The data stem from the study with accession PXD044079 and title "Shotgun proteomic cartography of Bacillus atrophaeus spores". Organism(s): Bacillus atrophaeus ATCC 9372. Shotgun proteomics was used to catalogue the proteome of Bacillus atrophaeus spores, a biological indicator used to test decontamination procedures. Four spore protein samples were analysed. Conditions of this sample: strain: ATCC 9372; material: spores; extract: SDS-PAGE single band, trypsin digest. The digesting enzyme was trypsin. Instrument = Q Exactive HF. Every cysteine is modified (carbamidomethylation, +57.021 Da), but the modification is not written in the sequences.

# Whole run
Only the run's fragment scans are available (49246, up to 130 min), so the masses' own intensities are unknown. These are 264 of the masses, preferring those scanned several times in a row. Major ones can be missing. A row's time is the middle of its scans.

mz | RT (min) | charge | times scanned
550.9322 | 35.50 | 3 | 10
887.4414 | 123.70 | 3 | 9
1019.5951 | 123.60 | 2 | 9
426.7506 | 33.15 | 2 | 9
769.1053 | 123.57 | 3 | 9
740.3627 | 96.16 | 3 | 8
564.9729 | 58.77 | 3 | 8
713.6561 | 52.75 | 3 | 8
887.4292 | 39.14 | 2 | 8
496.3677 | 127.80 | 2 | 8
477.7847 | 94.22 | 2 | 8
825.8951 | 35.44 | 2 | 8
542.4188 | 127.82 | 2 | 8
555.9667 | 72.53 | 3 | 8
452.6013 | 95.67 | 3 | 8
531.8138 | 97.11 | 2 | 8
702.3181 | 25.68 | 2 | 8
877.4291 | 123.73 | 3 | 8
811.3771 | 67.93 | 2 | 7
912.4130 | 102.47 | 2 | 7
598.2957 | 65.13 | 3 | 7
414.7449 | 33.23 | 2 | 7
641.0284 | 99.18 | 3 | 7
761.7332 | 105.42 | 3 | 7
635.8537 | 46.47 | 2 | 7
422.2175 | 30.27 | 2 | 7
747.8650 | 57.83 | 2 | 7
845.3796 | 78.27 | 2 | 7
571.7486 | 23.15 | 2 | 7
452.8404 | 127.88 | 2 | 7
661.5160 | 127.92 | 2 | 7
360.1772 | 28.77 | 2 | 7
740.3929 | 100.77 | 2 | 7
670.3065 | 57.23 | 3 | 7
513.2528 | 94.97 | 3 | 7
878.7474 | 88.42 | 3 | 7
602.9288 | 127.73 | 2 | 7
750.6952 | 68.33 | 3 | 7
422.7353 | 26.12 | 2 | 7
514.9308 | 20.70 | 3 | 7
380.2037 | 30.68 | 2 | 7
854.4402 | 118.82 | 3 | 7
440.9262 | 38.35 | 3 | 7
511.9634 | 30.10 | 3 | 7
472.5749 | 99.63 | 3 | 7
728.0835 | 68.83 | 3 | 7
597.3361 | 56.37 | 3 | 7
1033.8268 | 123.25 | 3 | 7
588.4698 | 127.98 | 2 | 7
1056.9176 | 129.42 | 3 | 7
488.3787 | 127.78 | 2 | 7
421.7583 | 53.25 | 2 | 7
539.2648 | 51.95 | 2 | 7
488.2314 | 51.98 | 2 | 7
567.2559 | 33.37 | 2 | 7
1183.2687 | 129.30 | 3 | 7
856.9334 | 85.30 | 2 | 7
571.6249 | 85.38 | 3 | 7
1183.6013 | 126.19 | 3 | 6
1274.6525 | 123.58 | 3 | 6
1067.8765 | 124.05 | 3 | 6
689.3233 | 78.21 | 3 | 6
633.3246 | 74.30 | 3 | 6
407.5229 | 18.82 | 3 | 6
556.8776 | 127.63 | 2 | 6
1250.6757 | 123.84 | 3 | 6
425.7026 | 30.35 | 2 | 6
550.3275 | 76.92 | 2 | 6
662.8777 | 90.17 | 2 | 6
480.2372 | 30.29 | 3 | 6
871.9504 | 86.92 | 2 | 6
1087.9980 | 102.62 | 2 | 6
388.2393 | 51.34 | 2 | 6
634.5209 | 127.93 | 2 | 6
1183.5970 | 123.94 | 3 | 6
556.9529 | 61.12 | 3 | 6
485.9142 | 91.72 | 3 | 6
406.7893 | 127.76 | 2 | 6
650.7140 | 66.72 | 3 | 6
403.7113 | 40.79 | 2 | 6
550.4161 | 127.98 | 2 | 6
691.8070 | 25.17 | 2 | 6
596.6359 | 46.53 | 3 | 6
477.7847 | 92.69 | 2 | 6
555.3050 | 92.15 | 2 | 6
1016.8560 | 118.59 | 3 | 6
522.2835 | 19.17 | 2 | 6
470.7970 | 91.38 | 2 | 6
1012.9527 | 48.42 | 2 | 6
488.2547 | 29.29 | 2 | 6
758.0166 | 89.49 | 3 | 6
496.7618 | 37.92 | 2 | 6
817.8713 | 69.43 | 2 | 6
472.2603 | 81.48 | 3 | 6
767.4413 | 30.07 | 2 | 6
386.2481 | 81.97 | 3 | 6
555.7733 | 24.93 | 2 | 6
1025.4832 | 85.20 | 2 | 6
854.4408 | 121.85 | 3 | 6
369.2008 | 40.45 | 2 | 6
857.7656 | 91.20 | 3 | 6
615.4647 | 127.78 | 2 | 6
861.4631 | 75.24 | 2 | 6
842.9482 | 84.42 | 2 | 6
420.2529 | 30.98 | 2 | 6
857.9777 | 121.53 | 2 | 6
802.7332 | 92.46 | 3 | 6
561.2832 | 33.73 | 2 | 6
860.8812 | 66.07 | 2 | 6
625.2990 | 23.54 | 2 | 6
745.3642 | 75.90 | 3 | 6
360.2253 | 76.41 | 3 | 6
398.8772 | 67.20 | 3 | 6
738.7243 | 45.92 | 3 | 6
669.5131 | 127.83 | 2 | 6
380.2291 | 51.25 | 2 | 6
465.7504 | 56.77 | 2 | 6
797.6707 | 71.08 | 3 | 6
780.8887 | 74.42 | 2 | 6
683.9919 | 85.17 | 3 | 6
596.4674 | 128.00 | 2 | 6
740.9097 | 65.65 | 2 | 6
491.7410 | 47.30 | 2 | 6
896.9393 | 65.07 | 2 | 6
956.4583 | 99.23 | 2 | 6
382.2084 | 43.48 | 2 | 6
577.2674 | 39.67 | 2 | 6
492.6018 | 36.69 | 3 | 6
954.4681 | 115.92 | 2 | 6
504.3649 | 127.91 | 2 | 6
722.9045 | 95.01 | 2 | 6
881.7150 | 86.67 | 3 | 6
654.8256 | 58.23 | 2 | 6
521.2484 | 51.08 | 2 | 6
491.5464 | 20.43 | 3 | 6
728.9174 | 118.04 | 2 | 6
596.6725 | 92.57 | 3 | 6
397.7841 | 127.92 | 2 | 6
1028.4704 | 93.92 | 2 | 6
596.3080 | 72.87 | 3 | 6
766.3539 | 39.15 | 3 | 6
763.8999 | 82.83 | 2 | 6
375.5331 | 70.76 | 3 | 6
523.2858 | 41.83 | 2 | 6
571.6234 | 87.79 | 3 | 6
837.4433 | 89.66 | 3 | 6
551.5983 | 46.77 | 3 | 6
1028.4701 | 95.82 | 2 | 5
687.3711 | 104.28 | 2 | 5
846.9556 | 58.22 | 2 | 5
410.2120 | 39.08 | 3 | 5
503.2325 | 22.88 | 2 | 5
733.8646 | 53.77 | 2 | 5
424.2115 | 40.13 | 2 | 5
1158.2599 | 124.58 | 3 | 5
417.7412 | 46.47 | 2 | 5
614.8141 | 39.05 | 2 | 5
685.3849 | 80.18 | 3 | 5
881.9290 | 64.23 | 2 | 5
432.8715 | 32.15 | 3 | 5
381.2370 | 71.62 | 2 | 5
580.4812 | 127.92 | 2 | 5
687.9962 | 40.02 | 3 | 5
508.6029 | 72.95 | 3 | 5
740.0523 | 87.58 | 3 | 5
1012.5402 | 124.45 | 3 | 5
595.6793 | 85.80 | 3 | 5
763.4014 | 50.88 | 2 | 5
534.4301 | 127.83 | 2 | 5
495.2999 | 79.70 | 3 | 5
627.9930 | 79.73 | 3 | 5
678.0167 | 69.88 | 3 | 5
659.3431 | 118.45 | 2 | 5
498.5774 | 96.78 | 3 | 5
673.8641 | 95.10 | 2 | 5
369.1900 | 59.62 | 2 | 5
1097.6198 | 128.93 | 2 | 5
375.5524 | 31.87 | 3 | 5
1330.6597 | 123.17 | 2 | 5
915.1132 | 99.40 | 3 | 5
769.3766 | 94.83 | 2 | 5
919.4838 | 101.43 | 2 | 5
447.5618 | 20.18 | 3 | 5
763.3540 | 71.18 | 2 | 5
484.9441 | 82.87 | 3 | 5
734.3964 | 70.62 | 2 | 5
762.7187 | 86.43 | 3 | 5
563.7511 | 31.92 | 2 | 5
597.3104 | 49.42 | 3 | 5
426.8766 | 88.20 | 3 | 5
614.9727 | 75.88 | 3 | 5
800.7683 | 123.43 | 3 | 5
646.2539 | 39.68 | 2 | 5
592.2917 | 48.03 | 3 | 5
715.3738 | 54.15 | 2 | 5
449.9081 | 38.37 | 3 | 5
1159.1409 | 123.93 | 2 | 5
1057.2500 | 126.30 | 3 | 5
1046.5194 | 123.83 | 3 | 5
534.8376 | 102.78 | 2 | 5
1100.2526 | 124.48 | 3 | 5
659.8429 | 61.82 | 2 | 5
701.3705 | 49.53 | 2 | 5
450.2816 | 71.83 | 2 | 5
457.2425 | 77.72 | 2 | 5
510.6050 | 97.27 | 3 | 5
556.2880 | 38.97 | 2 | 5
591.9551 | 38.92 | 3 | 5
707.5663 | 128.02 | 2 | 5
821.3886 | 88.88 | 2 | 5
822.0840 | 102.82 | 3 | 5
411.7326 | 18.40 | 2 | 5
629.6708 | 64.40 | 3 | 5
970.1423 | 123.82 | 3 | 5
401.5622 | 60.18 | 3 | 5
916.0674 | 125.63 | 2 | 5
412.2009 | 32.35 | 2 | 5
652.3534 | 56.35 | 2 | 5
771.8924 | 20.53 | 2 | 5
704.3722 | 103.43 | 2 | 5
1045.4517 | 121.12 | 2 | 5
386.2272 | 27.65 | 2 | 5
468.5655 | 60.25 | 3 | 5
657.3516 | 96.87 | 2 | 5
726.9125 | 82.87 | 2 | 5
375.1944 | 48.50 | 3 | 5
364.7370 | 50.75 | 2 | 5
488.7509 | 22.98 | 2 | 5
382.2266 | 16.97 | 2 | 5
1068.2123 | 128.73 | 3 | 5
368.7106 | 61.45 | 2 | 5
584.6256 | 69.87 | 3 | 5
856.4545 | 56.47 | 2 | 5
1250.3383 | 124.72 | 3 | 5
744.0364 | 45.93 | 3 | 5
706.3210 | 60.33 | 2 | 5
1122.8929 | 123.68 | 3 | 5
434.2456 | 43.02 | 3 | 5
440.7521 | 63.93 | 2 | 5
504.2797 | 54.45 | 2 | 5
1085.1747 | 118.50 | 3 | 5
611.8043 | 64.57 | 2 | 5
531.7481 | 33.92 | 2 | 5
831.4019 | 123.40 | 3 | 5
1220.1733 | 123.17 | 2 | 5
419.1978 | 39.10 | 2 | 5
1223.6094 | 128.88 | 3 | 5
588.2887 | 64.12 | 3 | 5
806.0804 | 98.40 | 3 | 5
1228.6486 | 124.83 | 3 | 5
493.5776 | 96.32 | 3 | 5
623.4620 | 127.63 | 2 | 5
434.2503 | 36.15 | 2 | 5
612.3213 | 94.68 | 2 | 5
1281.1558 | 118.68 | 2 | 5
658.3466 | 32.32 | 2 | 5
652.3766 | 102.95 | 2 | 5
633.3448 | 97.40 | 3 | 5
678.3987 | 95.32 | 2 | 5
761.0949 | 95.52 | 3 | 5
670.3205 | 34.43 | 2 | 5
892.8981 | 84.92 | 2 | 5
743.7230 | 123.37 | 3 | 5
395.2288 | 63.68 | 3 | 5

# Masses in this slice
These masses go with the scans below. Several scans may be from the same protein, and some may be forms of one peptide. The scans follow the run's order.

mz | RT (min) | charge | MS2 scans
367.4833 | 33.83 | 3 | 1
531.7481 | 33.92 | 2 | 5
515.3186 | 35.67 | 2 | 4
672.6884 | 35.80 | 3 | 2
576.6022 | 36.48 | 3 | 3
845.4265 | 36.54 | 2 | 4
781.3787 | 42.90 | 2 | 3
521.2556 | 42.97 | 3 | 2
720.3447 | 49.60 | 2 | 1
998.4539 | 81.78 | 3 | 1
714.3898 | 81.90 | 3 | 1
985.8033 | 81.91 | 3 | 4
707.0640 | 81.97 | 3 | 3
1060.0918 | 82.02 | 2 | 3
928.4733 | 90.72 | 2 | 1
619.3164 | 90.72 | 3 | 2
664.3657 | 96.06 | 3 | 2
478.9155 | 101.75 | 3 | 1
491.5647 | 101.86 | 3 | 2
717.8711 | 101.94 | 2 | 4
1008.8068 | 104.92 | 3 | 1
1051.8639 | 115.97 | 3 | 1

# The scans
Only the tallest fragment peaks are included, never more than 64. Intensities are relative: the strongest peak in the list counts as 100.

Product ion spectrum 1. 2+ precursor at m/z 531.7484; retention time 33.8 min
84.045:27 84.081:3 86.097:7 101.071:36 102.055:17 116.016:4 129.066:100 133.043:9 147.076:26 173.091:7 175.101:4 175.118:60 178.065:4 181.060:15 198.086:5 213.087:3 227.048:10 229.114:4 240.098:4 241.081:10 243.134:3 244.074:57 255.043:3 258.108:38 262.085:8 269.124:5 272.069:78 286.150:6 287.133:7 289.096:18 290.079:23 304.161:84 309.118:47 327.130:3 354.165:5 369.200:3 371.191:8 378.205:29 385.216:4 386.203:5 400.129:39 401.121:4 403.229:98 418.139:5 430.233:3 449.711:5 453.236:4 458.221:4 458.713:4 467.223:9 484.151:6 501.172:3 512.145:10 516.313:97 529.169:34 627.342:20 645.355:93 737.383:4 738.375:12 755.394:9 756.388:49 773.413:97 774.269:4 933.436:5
Fragment ions: y1+ +R (175.118) | y2+ +E (304.161) | y3+ +V (403.229) | y4+ +L (516.313) | y5+ +E (645.355) | y6+ +Q (773.413) | y7+ +C (933.436) | y7++ (467.223) | b2+ +EC (290.079) | b3+ +Q (418.139) | y2-H2O+ (286.150) | y2-NH3+ (287.133) | y3-H2O+ (385.216) | y3-NH3+ (386.203) | y5-H2O+ (627.342) | y6-NH3+ (756.388) | y6-H2O++ (378.205) | y7-H2O++ (458.221) | y7-NH3++ (458.713) | b2-H2O+ (272.069) | b3-H2O+ (400.129) | b4-H2O+ (529.169) | a1+ (102.055) | a2+ (262.085) | QE-H2O internal (240.098) | EL internal (243.134) | QE internal (258.108) | CQ internal (289.096) | QEL internal (371.191) | Imm-E-H2O (84.045) | Imm-L/I (86.097) | Imm-Q (101.071) | Imm-C(cam) (133.043)
Peptide: ECQELVER
ID confidence: confident
From: Fructose-bisphosphate aldolase (BATR1942_16520, A0ABN3ZGP5)

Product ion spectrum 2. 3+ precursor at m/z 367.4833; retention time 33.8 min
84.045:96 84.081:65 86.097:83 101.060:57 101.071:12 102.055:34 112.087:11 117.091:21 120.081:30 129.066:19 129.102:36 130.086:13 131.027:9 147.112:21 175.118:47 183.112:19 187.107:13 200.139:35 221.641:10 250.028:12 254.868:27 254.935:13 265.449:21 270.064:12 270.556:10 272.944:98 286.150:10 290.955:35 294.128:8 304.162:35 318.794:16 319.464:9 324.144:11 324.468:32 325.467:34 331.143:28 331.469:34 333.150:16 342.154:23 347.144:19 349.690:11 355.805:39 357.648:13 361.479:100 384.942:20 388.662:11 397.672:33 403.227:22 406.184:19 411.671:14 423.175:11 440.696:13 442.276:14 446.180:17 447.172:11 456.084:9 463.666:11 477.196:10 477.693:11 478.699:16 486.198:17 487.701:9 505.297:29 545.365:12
Compared with scan 1, this peptide measures about 37.95 Da heavier. The peaks in common include scan 1's y1+, y2+ and y3+. Moved by the same mass, divided by the ion's charge: that scan's y7++ to 486.198.
Fragment ions: y1+ +R (175.118) | y2+ +E (304.162) | y3+ +V (403.227) | y5++ +E(ca)L (342.154) | y6++ +Q (406.184) | y7++ +C (486.198) | y7+++ (324.468) | y2-H2O+ (286.150) | y5-H2O++ (333.150) | y6-NH3++ (397.672) | y7-H2O++ (477.196) | a1+ (102.055) | p-H2O+++ (361.479) | CQE(ca) internal (456.084) | Imm-E-H2O (84.045) | Imm-L/I (86.097) | Imm-Q (101.071) | Imm-R-NH3 (112.087)
Peptide: ECQELVER plus a calcium ion in place of two protons (+37.947 Da), site not determined
ID confidence: fairly confident
From: Fructose-bisphosphate aldolase (BATR1942_16520, A0ABN3ZGP5)

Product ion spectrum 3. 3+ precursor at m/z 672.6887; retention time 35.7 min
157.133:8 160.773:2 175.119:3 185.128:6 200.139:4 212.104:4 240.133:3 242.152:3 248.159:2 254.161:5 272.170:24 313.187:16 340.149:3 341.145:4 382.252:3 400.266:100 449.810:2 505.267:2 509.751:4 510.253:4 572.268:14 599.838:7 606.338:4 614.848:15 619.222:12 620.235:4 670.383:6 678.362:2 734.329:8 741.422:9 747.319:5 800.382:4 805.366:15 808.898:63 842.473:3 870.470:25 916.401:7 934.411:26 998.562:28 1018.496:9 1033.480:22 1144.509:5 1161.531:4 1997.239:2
Fragment ions: y3+ +PRK (400.266) | y5+ +YD (678.362) | y8+ +PNE (1018.496) | y8++ (509.751) | b6+ (670.383) | b7+ +A (741.422) | b8+ +E (870.470) | b9+ +K (998.562) | b14++ (808.898) | b14-NH3++ (800.382) | a8+ (842.473) | PN internal (212.104) | PR internal (254.161) | PNE internal (341.145) | y8++ isotope (510.253)
Peptide: AVRETLAEKPNEYDPRK
ID confidence: fairly confident
From: Fructose-bisphosphate aldolase (BATR1942_16520, A0ABN3ZGP5)
Likely also present: ALQVEADNEQTK/2 at m/z 673.33, with b2+ (185.128) | y2+ (248.159) | b3+ (313.187) | y6+ (734.329) | y7+ (805.366) | y8+ (934.411) | y9+ (1033.480) | y10+ (1161.531)

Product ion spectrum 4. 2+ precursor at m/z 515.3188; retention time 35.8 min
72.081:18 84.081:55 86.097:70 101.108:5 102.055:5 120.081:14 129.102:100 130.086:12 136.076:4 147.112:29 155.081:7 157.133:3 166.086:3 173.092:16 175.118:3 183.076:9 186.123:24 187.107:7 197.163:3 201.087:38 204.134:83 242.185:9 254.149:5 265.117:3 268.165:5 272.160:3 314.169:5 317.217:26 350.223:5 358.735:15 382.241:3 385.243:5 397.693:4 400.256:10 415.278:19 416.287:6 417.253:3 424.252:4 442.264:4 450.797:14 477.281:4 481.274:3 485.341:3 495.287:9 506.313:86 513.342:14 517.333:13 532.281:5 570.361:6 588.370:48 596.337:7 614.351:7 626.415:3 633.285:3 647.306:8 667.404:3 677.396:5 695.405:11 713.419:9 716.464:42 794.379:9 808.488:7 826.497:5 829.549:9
Fragment ions: y1+ +K (147.112) | y2+ +G (204.134) | y3+ +I (317.217) | y4+ +V (416.287) | y5+ +T (517.333) | y6+ +A (588.370) | y7+ +K (716.464) | y7++ (358.735) | y8+ +I (829.549) | y8++ (415.278) | y9++ +A (450.797) | b2+ +EA (201.087) | b3+ +I (314.169) | b4+ +K (442.264) | b6+ +AT (614.351) | b7+ +V (713.419) | b8+ +I (826.497) | y1-H2O+ (129.102) | y1-NH3+ (130.086) | y2-H2O+ (186.123) | y2-NH3+ (187.107) | y6-H2O+ (570.361) | y7-NH3++ (350.223) | b2-H2O+ (183.076) | b4-H2O+ (424.252) | b5-H2O+ (495.287) | b6-H2O+ (596.337) | b7-H2O+ (695.405) | b8-H2O+ (808.488) | a1+ (102.055) | a2+ (173.092) | p-H2O++ (506.313) | IK internal (242.185) | ATV-H2O internal (254.149) | ATV internal (272.160) | ATVI internal (385.243) | KATV internal (400.256) | Imm-V (72.081) | Imm-K-NH3 (84.081) | Imm-L/I (86.097) | Imm-K (101.108)
Peptide: EAIKATVIGK
ID confidence: confident
From: Fructose-bisphosphate aldolase (BATR1942_16520, A0ABN3ZGP5)

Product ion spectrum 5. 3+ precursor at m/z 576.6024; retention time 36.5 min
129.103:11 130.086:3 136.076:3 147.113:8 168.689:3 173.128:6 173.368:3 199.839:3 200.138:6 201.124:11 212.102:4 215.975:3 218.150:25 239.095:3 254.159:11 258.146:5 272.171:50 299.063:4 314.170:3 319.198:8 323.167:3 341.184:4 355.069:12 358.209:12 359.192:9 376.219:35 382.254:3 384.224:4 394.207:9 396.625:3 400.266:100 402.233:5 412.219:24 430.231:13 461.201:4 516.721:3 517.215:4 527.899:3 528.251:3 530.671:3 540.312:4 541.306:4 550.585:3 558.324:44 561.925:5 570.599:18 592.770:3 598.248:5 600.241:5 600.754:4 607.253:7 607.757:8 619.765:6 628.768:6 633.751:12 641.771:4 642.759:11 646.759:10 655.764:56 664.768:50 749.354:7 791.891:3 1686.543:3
Fragment ions: nothing assigned
Peptide: no reliable match

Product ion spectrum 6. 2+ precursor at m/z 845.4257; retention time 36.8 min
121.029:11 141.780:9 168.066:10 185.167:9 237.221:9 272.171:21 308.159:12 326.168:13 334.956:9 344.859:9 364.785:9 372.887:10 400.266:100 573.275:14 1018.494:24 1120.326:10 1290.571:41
Fragment ions: y3+ +PRK (400.266) | y8+ (1018.494) | b11+ (1290.571) | b3-H2O+ (326.168)
Peptide: ETLAEKPNEYDPRK
ID confidence: tentative
From: Fructose-bisphosphate aldolase (BATR1942_16520, A0ABN3ZGP5), if the peptide is right

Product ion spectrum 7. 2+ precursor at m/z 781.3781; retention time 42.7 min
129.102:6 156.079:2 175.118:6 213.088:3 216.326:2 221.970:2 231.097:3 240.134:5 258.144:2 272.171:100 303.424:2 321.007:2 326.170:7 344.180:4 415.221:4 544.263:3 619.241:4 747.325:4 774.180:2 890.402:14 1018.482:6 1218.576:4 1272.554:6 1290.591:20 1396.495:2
Fragment ions: y1+ +R (175.118) | y2+ +P (272.171) | y7+ (890.402) | y8+ +K (1018.482) | y10+ +AE (1218.576) | b2+ +ET (231.097) | b3+ +L (344.180) | b4+ +A (415.221) | b5+ +E (544.263) | b11+ (1290.591) | b2-H2O+ (213.088) | b3-H2O+ (326.170) | b11-H2O+ (1272.554) | EK-H2O internal (240.134) | EK internal (258.144)
Peptide: ETLAEKPNEYDPR
ID confidence: confident
From: Fructose-bisphosphate aldolase (BATR1942_16520, A0ABN3ZGP5)

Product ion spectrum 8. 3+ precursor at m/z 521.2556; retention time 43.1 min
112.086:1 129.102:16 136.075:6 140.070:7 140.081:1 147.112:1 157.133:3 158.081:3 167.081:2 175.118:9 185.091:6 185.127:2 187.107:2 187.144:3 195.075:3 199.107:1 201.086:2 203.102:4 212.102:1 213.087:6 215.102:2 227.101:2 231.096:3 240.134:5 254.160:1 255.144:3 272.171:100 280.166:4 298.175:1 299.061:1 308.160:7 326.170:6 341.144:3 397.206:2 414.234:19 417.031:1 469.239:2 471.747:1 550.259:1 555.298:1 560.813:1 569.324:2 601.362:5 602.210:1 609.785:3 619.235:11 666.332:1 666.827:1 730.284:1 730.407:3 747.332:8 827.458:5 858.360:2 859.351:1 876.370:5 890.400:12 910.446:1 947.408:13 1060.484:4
Same neutral mass as scan 7, in a different charge state and at about the same time. Recurring here: scan 7's b2+, y1+, y2+ and y7+.
Fragment ions: y1+ +R (175.118) | y2+ +P (272.171) | y4+ +YD (550.259) | y7+ +PNE (890.400) | y10++ +AEK (609.785) | y11++ +L (666.332) | b2+ +ET (231.096) | y2-H2O+ (254.160) | y2-NH3+ (255.144) | b2-H2O+ (213.087) | b3-H2O+ (326.170) | b4-H2O+ (397.206) | a2+ (203.102) | LA-CO internal (157.133) | LA internal (185.127) | AE internal (201.086) | PN internal (212.102) | PNE internal (341.144) | EKPN internal (469.239) | PNEYD internal (619.235) | Imm-R-NH3 (112.086) | Imm-Y (136.075)
Peptide: ETLAEKPNEYDPR
ID confidence: confident
From: Fructose-bisphosphate aldolase (BATR1942_16520, A0ABN3ZGP5)

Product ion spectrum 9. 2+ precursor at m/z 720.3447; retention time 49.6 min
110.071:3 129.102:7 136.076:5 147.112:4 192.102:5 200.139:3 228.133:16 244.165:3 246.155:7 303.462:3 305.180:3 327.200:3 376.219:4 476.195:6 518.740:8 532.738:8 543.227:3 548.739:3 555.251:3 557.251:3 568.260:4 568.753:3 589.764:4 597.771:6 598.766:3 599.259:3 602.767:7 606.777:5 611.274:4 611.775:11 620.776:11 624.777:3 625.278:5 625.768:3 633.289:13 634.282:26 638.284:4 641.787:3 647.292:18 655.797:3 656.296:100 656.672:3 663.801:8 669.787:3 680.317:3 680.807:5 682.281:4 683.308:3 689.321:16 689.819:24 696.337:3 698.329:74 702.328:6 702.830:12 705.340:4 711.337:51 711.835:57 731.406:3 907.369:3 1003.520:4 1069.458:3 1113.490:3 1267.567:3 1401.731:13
Fragment ions: y1+ +K (147.112) | y3+ +SA (305.180) | y4+ +A (376.219) | y7+ +NQI (731.406) | y10+ +NTE(ca) (1113.490) | y10++ (557.251) | y11++ +V (606.777) | y12++ +N (663.801) | b2+ +IN (228.133) | b3+ +V (327.200) | y1-H2O+ (129.102) | y10-NH3++ (548.739) | y11-H2O++ (597.771) | a2+ (200.139) | p-H2O++ (711.337) | p-NH3++ (711.835)
Peptide: INVNTENQIASAK, carrying a calcium ion in place of two protons (+37.947 Da) at an undetermined site
ID confidence: leaning
From: Fructose-bisphosphate aldolase (BATR1942_16520, A0ABN3ZGP5), if the peptide is right

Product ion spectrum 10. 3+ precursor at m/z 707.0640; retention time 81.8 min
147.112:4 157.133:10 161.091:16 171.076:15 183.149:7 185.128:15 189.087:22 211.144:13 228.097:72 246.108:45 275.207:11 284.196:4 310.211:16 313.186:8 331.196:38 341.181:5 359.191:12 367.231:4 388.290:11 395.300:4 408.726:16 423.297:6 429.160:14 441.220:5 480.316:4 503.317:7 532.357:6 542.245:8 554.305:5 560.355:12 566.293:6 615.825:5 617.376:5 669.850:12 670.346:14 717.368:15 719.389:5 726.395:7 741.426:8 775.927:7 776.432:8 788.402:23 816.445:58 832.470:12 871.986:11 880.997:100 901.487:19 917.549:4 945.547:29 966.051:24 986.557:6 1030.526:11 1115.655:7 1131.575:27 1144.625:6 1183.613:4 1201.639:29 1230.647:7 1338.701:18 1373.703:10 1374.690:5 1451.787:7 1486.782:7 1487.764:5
Fragment ions: y1+ +K (147.112) | y2+ +K (275.207) | y3+ +I (388.290) | y4+ +D (503.317) | y6+ +TD (719.389) | y7+ +P (816.445) | y7++ (408.726) | y9+ +GI (986.557) | y11+ +GT (1144.625) | y12+ +G (1201.639) | y13+ +H (1338.701) | y13++ (669.850) | y14+ +L (1451.787) | y14++ (726.395) | y15++ +V (775.927) | y16++ +L (832.470) | y17++ +P (880.997) | y19++ +GL (966.051) | b2+ +ST (189.087) | b3+ +G (246.108) | b4+ +L (359.191) | y17-H2O++ (871.986) | b2-H2O+ (171.076) | b3-H2O+ (228.097) | b4-H2O+ (341.181) | a2+ (161.091) | a4+ (331.196) | LP-CO internal (183.149) | LP internal (211.144) | PLV internal (310.211) | LPLV internal (423.297) | PTDD internal (429.160) | PTDDI internal (542.245) | PLVLH internal (560.355) | PLVLHG internal (617.376) | y13++ isotope (670.346) | y15++ isotope (776.432)
Peptide: STGLPLVLHGGTGIPTDDIKK
ID confidence: confident
From: Fructose-bisphosphate aldolase (BATR1942_16520, A0ABN3ZGP5)
Likely also present: ALVTELAYLHER/2 at m/z 707.89, with b2+ (185.128) | b3+ (284.196) | y3+ (441.220) | y4+ (554.305) | y5+ (717.368) | y6+ (788.402) | y7+ (901.487) | y8+ (1030.526) | y9+ (1131.575) | y10+ (1230.647)

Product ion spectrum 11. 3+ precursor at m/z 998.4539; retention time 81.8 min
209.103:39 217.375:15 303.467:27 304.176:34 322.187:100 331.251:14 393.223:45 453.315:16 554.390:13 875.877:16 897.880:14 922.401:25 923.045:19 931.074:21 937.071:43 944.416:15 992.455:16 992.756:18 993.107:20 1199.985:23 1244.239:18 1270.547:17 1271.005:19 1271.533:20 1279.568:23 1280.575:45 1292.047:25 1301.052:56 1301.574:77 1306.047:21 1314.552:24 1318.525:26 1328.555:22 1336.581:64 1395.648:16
Fragment ions: y11+ (1318.525) | y15++ (875.877) | y23++ (1301.052) | y24++ +A (1336.581) | y25+++ +H (937.071) | b3+ +AIH (322.187) | b4+ +A (393.223) | b23++ (1279.568) | y23-H2O++ (1292.047) | b3-H2O+ (304.176) | b23-H2O++ (1270.547) | p-H2O+++ (992.455) | HA internal (209.103)
Peptide: AIHAGFTSVMIDASHHPFEENVETTSK plus a calcium ion in place of two protons (+37.947 Da), site not determined
ID confidence: tentative
From: Fructose-bisphosphate aldolase (BATR1942_16520, A0ABN3ZGP5), if the peptide is right

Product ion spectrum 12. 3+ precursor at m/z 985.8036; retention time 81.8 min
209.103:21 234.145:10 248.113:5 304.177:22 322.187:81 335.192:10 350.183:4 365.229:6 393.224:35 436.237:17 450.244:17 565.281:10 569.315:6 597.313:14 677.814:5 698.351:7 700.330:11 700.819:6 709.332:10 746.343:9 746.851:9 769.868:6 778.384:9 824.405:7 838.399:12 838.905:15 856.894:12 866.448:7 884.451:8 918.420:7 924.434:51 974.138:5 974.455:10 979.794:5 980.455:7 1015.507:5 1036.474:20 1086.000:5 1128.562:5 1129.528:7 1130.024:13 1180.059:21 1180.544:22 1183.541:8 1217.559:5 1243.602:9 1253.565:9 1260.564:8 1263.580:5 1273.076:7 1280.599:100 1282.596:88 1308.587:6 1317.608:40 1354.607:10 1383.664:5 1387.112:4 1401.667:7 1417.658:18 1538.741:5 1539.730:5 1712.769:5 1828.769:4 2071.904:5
Fragment ions: y2+ +SK (234.145) | y3+ +T (335.192) | y4+ +T (436.237) | y5+ +E (565.281) | y7+ +NV (778.384) | y9+ +EE (1036.474) | y10+ +F (1183.541) | y11+ +P (1280.599) | y12+ +H (1417.658) | y12++ (709.332) | y15+ +ASH (1712.769) | y15++ (856.894) | y18+ +MID (2071.904) | y19++ +V (1086.000) | y20++ +S (1129.528) | y21++ +T (1180.059) | y22++ +F (1253.565) | y24++ +AG (1317.608) | b3+ +AIH (322.187) | b4+ +A (393.224) | b5+ +G (450.244) | b6+ +F (597.313) | b7+ +T (698.351) | b9+ +SV (884.451) | b10+ +M (1015.507) | b12+ +ID (1243.602) | b14+ +AS (1401.667) | b15+ +H (1538.741) | b15++ (769.868) | b16++ +H (838.399) | b23++ (1260.564) | y11-NH3+ (1263.580) | y12-H2O++ (700.330) | y12-NH3++ (700.819) | y23-H2O++ (1273.076) | y24-H2O++ (1308.587) | b3-H2O+ (304.177) | b9-H2O+ (866.448) | b14-H2O+ (1383.664) | a4+ (365.229) | a6+ (569.315) | p-H2O+++ (979.794) | HA internal (209.103) | b16++ isotope (838.905) | y20++ isotope (1130.024)
Peptide: AIHAGFTSVMIDASHHPFEENVETTSK
ID confidence: confident
From: Fructose-bisphosphate aldolase (BATR1942_16520, A0ABN3ZGP5)

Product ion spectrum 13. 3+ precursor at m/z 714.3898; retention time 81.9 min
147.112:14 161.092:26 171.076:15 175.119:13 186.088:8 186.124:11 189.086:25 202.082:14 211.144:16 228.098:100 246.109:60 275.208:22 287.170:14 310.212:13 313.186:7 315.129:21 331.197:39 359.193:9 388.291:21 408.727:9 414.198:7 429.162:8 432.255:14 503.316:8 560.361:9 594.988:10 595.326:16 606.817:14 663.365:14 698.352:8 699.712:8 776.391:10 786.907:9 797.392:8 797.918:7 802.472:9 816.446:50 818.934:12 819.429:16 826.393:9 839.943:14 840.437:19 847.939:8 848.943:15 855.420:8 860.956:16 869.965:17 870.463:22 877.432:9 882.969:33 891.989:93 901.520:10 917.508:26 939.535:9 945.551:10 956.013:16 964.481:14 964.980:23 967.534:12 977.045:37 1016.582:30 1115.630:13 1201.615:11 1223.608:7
Fragment ions: nothing assigned
Peptide: unassigned

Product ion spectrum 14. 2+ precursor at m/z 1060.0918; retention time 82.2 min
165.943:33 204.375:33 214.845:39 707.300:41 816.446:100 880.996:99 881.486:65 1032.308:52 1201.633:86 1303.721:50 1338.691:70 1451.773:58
Same neutral mass as scan 10, in a different charge state and at about the same time. The peaks in common include that scan's y7+, y12+, y13+, y14+ and y17++.
Fragment ions: y7+ (816.446) | y12+ (1201.633) | y13+ +H (1338.691) | y14+ +L (1451.773) | y17++ +PLV (880.996) | b14+ (1303.721)
Peptide: STGLPLVLHGGTGIPTDDIKK
ID confidence: fairly confident
From: Fructose-bisphosphate aldolase (BATR1942_16520, A0ABN3ZGP5)

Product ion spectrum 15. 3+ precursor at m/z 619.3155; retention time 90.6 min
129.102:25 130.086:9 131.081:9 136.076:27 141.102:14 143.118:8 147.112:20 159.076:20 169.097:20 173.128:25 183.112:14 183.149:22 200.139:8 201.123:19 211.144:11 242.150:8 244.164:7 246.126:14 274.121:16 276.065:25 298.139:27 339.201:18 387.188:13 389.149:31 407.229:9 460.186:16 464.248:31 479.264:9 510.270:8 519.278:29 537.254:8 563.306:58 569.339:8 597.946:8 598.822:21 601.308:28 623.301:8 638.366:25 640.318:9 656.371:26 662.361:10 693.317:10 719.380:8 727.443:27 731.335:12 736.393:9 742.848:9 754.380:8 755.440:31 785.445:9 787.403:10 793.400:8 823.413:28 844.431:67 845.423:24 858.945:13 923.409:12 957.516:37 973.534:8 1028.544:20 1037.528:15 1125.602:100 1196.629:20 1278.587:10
Fragment ions: y1+ +K (147.112) | y3+ +PY (407.229) | y4+ +G (464.248) | y5+ +H (601.308) | y7+ +SV (787.403) | y8+ +G (844.431) | y9+ +L (957.516) | y9++ (479.264) | y10+ +A (1028.544) | y11+ +P (1125.602) | y11++ (563.306) | y12+ +A (1196.629) | y12++ (598.822) | b2+ +TG (159.076) | b4+ +ID (387.188) | b7+ +CLA (731.335) | y1-H2O+ (129.102) | y1-NH3+ (130.086) | a2+ (131.081) | a3+ (244.164) | AP-CO internal (141.102) | AP internal (169.097) | ALG internal (242.150) | CL-CO internal (246.126) | CL internal (274.121) | DC internal (276.065) | PALG internal (339.201) | IDC internal (389.149) | DCLA internal (460.186) | Imm-Y (136.076)
Peptide: TGIDCLAPALGSVHGPYK
ID confidence: confident
From: Fructose-bisphosphate aldolase (BATR1942_16520, A0ABN3ZGP5)

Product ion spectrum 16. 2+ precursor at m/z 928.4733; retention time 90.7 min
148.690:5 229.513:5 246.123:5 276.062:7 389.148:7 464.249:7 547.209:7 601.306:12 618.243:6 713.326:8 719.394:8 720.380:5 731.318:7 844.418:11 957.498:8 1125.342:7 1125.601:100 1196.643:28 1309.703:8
The same neutral mass as scan 15, at another charge and at about the same time. The peaks in common include that scan's b7+, y4+, y5+, y8+, y9+, y11+ and y12+.
Fragment ions: y4+ (464.249) | y5+ +H (601.306) | y8+ +GSV (844.418) | y9+ +L (957.498) | y11+ +PA (1125.601) | y12+ +A (1196.643) | y13+ +L (1309.703) | b5+ (547.209) | b7+ +LA (731.318) | b7-H2O+ (713.326) | DC internal (276.062)
Peptide: TGIDCLAPALGSVHGPYK
ID confidence: fairly confident
From: Fructose-bisphosphate aldolase (BATR1942_16520, A0ABN3ZGP5)

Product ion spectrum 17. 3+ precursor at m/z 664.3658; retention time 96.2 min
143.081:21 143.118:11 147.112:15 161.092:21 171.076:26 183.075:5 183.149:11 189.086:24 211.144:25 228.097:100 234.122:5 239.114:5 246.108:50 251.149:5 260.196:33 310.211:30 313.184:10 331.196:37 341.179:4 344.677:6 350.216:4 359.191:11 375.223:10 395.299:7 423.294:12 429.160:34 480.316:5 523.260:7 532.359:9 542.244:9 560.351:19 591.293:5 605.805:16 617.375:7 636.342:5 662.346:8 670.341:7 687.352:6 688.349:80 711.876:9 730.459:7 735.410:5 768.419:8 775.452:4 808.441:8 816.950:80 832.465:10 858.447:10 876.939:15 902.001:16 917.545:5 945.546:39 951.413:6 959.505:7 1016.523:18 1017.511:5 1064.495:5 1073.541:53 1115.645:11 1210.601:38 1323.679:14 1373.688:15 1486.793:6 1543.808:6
Relative to scan 14, the neutral mass is about 128.09 Da lighter. Moved by the same mass, divided by the ion's charge: that scan's y7+ to 688.349 (y6+ here), y12+ to 1073.541 (y11+ here), y13+ to 1210.601 (y12+ here), y14+ to 1323.679 (y13+ here), y17++ to 816.950 (y16++ here).
Fragment ions: y1+ +K (147.112) | y2+ +I (260.196) | y3+ +D (375.223) | y5+ +TD (591.293) | y6+ +P (688.349) | y6++ (344.677) | y8+ +GI (858.447) | y9+ +T (959.505) | y10+ +G (1016.523) | y11+ +G (1073.541) | y12+ +H (1210.601) | y12++ (605.805) | y13+ +L (1323.679) | y13++ (662.346) | y14++ +V (711.876) | y15++ +L (768.419) | y16++ +P (816.950) | y18++ +GL (902.001) | b2+ +ST (189.086) | b3+ +G (246.108) | b4+ +L (359.191) | y6-H2O+ (670.341) | y16-NH3++ (808.441) | b2-H2O+ (171.076) | b3-H2O+ (228.097) | b4-H2O+ (341.179) | a2+ (161.092) | a4+ (331.196) | LP-CO internal (183.149) | LP internal (211.144) | LH internal (251.149) | PLV internal (310.211) | VLH internal (350.216) | LPLV internal (423.294) | PTDD internal (429.160) | PTDDI internal (542.244) | PLVLH internal (560.351) | PLVLHG internal (617.375)
Peptide: STGLPLVLHGGTGIPTDDIK
ID confidence: confident
From: Fructose-bisphosphate aldolase (BATR1942_16520, A0ABN3ZGP5)

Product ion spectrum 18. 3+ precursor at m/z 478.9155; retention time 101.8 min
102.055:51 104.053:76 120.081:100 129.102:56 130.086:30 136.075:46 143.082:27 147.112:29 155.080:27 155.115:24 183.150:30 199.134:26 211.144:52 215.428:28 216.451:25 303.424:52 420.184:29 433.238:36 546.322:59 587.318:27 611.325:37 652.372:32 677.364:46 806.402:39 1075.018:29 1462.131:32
Fragment ions: y1+ +K (147.112) | y4+ +NTA (433.238) | y5+ +L (546.322) | y6+ +M (677.364) | y7+ +E (806.402) | b2+ +PL (211.144) | y1-H2O+ (129.102) | y1-NH3+ (130.086) | b6-H2O+ (611.325) | a2+ (183.150) | Imm-E (102.055) | Imm-M (104.053)
Peptide: PLVSMTEMLNTAK
ID confidence: confident
From: Fructose-bisphosphate aldolase (BATR1942_16520, A0ABN3ZGP5)

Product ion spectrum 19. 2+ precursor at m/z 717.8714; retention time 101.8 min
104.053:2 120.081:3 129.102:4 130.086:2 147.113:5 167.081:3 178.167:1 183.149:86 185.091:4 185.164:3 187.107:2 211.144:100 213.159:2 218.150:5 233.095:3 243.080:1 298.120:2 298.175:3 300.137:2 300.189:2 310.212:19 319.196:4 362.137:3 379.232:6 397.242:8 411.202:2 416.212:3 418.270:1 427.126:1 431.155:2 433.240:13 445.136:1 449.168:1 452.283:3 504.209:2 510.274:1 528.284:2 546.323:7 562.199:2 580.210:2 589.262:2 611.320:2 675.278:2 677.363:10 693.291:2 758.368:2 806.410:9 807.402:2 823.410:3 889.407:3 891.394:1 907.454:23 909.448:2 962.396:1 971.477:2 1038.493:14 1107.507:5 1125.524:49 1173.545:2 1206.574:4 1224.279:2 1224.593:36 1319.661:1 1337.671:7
The same neutral mass as scan 18, at another charge and at about the same time. Recurring here: that scan's b2+, y1+, y4+, y5+, y6+ and y7+.
Fragment ions: y1+ +K (147.113) | y2+ +A (218.150) | y3+ +T (319.196) | y4+ +N (433.240) | y5+ +L (546.323) | y6+ +M (677.363) | y7+ +E (806.410) | y8+ +T (907.454) | y9+ +M (1038.493) | y10+ +S (1125.524) | y11+ +V (1224.593) | y12+ +L (1337.671) | b2+ +PL (211.144) | b3+ +V (310.212) | b4+ +S (397.242) | b5+ +M (528.284) | b7+ +TE (758.368) | b8+ +M (889.407) | y1-H2O+ (129.102) | y1-NH3+ (130.086) | y4-NH3+ (416.212) | y10-H2O+ (1107.507) | y11-H2O+ (1206.574) | y12-H2O+ (1319.661) | b4-H2O+ (379.232) | b5-H2O+ (510.274) | b6-H2O+ (611.320) | a2+ (183.149) | LV-CO internal (185.164) | VS internal (187.107) | LV internal (213.159) | MT internal (233.095) | LVS internal (300.189) | MTE internal (362.137) | SMTE internal (449.168) | Imm-M (104.053)
Peptide: PLVSMTEMLNTAK
ID confidence: confident
From: Fructose-bisphosphate aldolase (BATR1942_16520, A0ABN3ZGP5)

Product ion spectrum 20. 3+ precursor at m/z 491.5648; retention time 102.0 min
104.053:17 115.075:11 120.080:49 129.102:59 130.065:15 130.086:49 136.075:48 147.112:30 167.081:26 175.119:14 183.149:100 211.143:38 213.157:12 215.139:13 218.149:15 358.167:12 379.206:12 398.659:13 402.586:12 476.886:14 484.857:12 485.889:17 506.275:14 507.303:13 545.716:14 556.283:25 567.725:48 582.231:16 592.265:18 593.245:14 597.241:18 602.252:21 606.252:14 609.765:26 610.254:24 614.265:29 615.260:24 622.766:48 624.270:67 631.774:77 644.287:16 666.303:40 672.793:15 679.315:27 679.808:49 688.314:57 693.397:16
Fragment ions: y1+ +K (147.112) | y2+ +A (218.149) | y11++ (631.774) | y12++ +L (688.314) | b2+ +PL (211.143) | y1-H2O+ (129.102) | y1-NH3+ (130.086) | y11-H2O++ (622.766) | y12-H2O++ (679.315) | y12-NH3++ (679.808) | a2+ (183.149) | p-NH3+++ (485.889) | LV internal (213.157) | Imm-M (104.053)
Peptide: PLVSMTEMLNTAK with a calcium ion in place of two protons (+37.947 Da) (unlocalised)
ID confidence: tentative
From: Fructose-bisphosphate aldolase (BATR1942_16520, A0ABN3ZGP5), if the peptide is right

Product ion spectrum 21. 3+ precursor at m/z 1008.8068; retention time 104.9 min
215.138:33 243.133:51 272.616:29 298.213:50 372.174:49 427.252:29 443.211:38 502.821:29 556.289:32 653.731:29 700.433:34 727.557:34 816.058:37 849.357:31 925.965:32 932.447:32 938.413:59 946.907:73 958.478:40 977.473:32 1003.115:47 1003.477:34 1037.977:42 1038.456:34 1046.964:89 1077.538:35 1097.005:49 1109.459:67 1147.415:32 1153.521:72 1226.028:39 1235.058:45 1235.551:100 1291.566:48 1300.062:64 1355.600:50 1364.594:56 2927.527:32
Fragment ions: y10+ (1109.459) | y17++ (946.907) | y19++ +TV (1046.964) | y21++ +NV (1153.521) | y22++ +Y (1235.058) | b3+ +ALI (298.213) | b4+ +E (427.252) | b5+ +E (556.289) | b8+ +YNV (932.447) | b17++ (958.478) | y17-NH3++ (938.413) | y19-H2O++ (1037.977) | y19-NH3++ (1038.456) | y22-H2O++ (1226.028) | y24-NH3++ (1355.600) | p-NH3+++ (1003.115) | IE-CO internal (215.138) | IE internal (243.133) | IEE internal (372.174) | y22++ isotope (1235.551)
Peptide: ALIEEYNVTVPVAIHLDHGSSFESCAK with a calcium ion in place of two protons (+37.947 Da); the site is not settled
ID confidence: tentative
From: Fructose-bisphosphate aldolase (BATR1942_16520, A0ABN3ZGP5), if the peptide is right

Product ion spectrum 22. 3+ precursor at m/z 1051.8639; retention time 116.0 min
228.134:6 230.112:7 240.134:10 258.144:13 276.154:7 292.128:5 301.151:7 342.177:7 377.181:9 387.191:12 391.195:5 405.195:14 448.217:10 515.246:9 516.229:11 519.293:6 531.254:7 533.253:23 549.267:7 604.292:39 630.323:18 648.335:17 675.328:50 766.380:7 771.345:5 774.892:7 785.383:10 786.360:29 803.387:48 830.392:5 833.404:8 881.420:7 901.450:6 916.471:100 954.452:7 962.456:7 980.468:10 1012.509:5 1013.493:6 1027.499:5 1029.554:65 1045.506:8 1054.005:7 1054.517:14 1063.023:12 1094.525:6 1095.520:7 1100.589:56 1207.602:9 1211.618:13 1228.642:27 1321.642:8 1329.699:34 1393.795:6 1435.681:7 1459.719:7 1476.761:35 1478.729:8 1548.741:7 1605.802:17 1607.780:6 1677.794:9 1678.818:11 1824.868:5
Fragment ions: y2+ +EK (276.154) | y3+ +E (405.195) | y4+ +Q (533.253) | y5+ +A (604.292) | y6+ +A (675.328) | y7+ +Q (803.387) | y8+ +L (916.471) | y9+ +I (1029.554) | y10+ +A (1100.589) | y11+ +Q (1228.642) | y12+ +T (1329.699) | y13+ +F (1476.761) | y14+ +E (1605.802) | b2+ +EK (258.144) | b5+ +GYA (549.267) | b6+ +V (648.335) | b8+ +GQ (833.404) | b9+ +F (980.468) | b10+ +N (1094.525) | b11+ +L (1207.602) | b12+ +N (1321.642) | b13+ +N (1435.681) | b14++ +L (774.892) | b15+ +E (1677.794) | b16+ +F (1824.868) | b18++ +TQ (1027.499) | b19++ +A (1063.023) | y3-H2O+ (387.191) | y4-H2O+ (515.246) | y4-NH3+ (516.229) | y7-H2O+ (785.383) | y7-NH3+ (786.360) | y11-NH3+ (1211.618) | y13-NH3+ (1459.719) | b2-H2O+ (240.134) | b5-H2O+ (531.254) | b6-H2O+ (630.323) | b9-H2O+ (962.456) | b14-NH3++ (766.380) | b17-H2O++ (954.452) | b19-H2O++ (1054.005) | b19-NH3++ (1054.517) | NL internal (228.134) | TQ internal (230.112) | GYA internal (292.128) | TQA internal (301.151) | NLN internal (342.177) | FTQ internal (377.181) | GYAV internal (391.195) | FTQA internal (448.217) | b10+ isotope (1095.520)
Peptide: EKGYAVGQFNLNNLEFTQAILQAAQEEK
ID confidence: confident
From: Fructose-bisphosphate aldolase (BATR1942_16520, A0ABN3ZGP5)

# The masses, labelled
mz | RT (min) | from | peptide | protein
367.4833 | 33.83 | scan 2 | ECQELVER with a calcium ion in place of two protons (+37.947 Da); the site is not settled | Fructose-bisphosphate aldolase (A0ABN3ZGP5)
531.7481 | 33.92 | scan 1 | ECQELVER | Fructose-bisphosphate aldolase (A0ABN3ZGP5)
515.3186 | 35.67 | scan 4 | EAIKATVIGK | Fructose-bisphosphate aldolase (A0ABN3ZGP5)
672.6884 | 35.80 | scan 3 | AVRETLAEKPNEYDPRK | Fructose-bisphosphate aldolase (A0ABN3ZGP5)
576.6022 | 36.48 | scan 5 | not assigned | -
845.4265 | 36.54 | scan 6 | ETLAEKPNEYDPRK (uncertain) | Fructose-bisphosphate aldolase (A0ABN3ZGP5), if the peptide is right
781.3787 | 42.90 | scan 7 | ETLAEKPNEYDPR | Fructose-bisphosphate aldolase (A0ABN3ZGP5)
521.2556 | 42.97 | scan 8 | ETLAEKPNEYDPR | Fructose-bisphosphate aldolase (A0ABN3ZGP5)
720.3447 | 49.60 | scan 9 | INVNTENQIASAK with a calcium ion in place of two protons (+37.947 Da) (unlocalised) (uncertain) | Fructose-bisphosphate aldolase (A0ABN3ZGP5), if the peptide is right
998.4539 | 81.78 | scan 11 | AIHAGFTSVMIDASHHPFEENVETTSK, carrying a calcium ion in place of two protons (+37.947 Da) at an undetermined site (only a guess) | Fructose-bisphosphate aldolase (A0ABN3ZGP5), if the peptide is right
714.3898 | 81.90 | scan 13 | not assigned | -
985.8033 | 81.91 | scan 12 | AIHAGFTSVMIDASHHPFEENVETTSK | Fructose-bisphosphate aldolase (A0ABN3ZGP5)
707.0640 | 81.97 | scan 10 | STGLPLVLHGGTGIPTDDIKK | Fructose-bisphosphate aldolase (A0ABN3ZGP5)
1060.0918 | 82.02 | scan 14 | STGLPLVLHGGTGIPTDDIKK | Fructose-bisphosphate aldolase (A0ABN3ZGP5)
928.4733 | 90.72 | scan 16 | TGIDCLAPALGSVHGPYK | Fructose-bisphosphate aldolase (A0ABN3ZGP5)
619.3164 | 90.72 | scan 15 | TGIDCLAPALGSVHGPYK | Fructose-bisphosphate aldolase (A0ABN3ZGP5)
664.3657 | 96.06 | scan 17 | STGLPLVLHGGTGIPTDDIK | Fructose-bisphosphate aldolase (A0ABN3ZGP5)
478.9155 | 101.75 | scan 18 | PLVSMTEMLNTAK | Fructose-bisphosphate aldolase (A0ABN3ZGP5)
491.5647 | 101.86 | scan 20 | PLVSMTEMLNTAK + a calcium ion in place of two protons (+37.947 Da) (site open) (only a guess) | Fructose-bisphosphate aldolase (A0ABN3ZGP5), if the peptide is right
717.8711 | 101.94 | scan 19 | PLVSMTEMLNTAK | Fructose-bisphosphate aldolase (A0ABN3ZGP5)
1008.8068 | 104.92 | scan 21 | ALIEEYNVTVPVAIHLDHGSSFESCAK with a calcium ion in place of two protons (+37.947 Da) (unlocalised) (only a guess) | Fructose-bisphosphate aldolase (A0ABN3ZGP5), if the peptide is right
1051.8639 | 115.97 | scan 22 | EKGYAVGQFNLNNLEFTQAILQAAQEEK | Fructose-bisphosphate aldolase (A0ABN3ZGP5)

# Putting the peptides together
- Scans 1, 2, 3, 4, 7, 8, 10, 12, 14, 15, 16, 17, 18, 19 and 22: 10 peptides of Fructose-bisphosphate aldolase (BATR1942_16520, A0ABN3ZGP5). These scans cover residues 2-42, 96-122, 160-185, 201-221, 243-259 and 266-275 of its 285 residues. Scans 6, 9, 11, 20 and 21 may belong here too.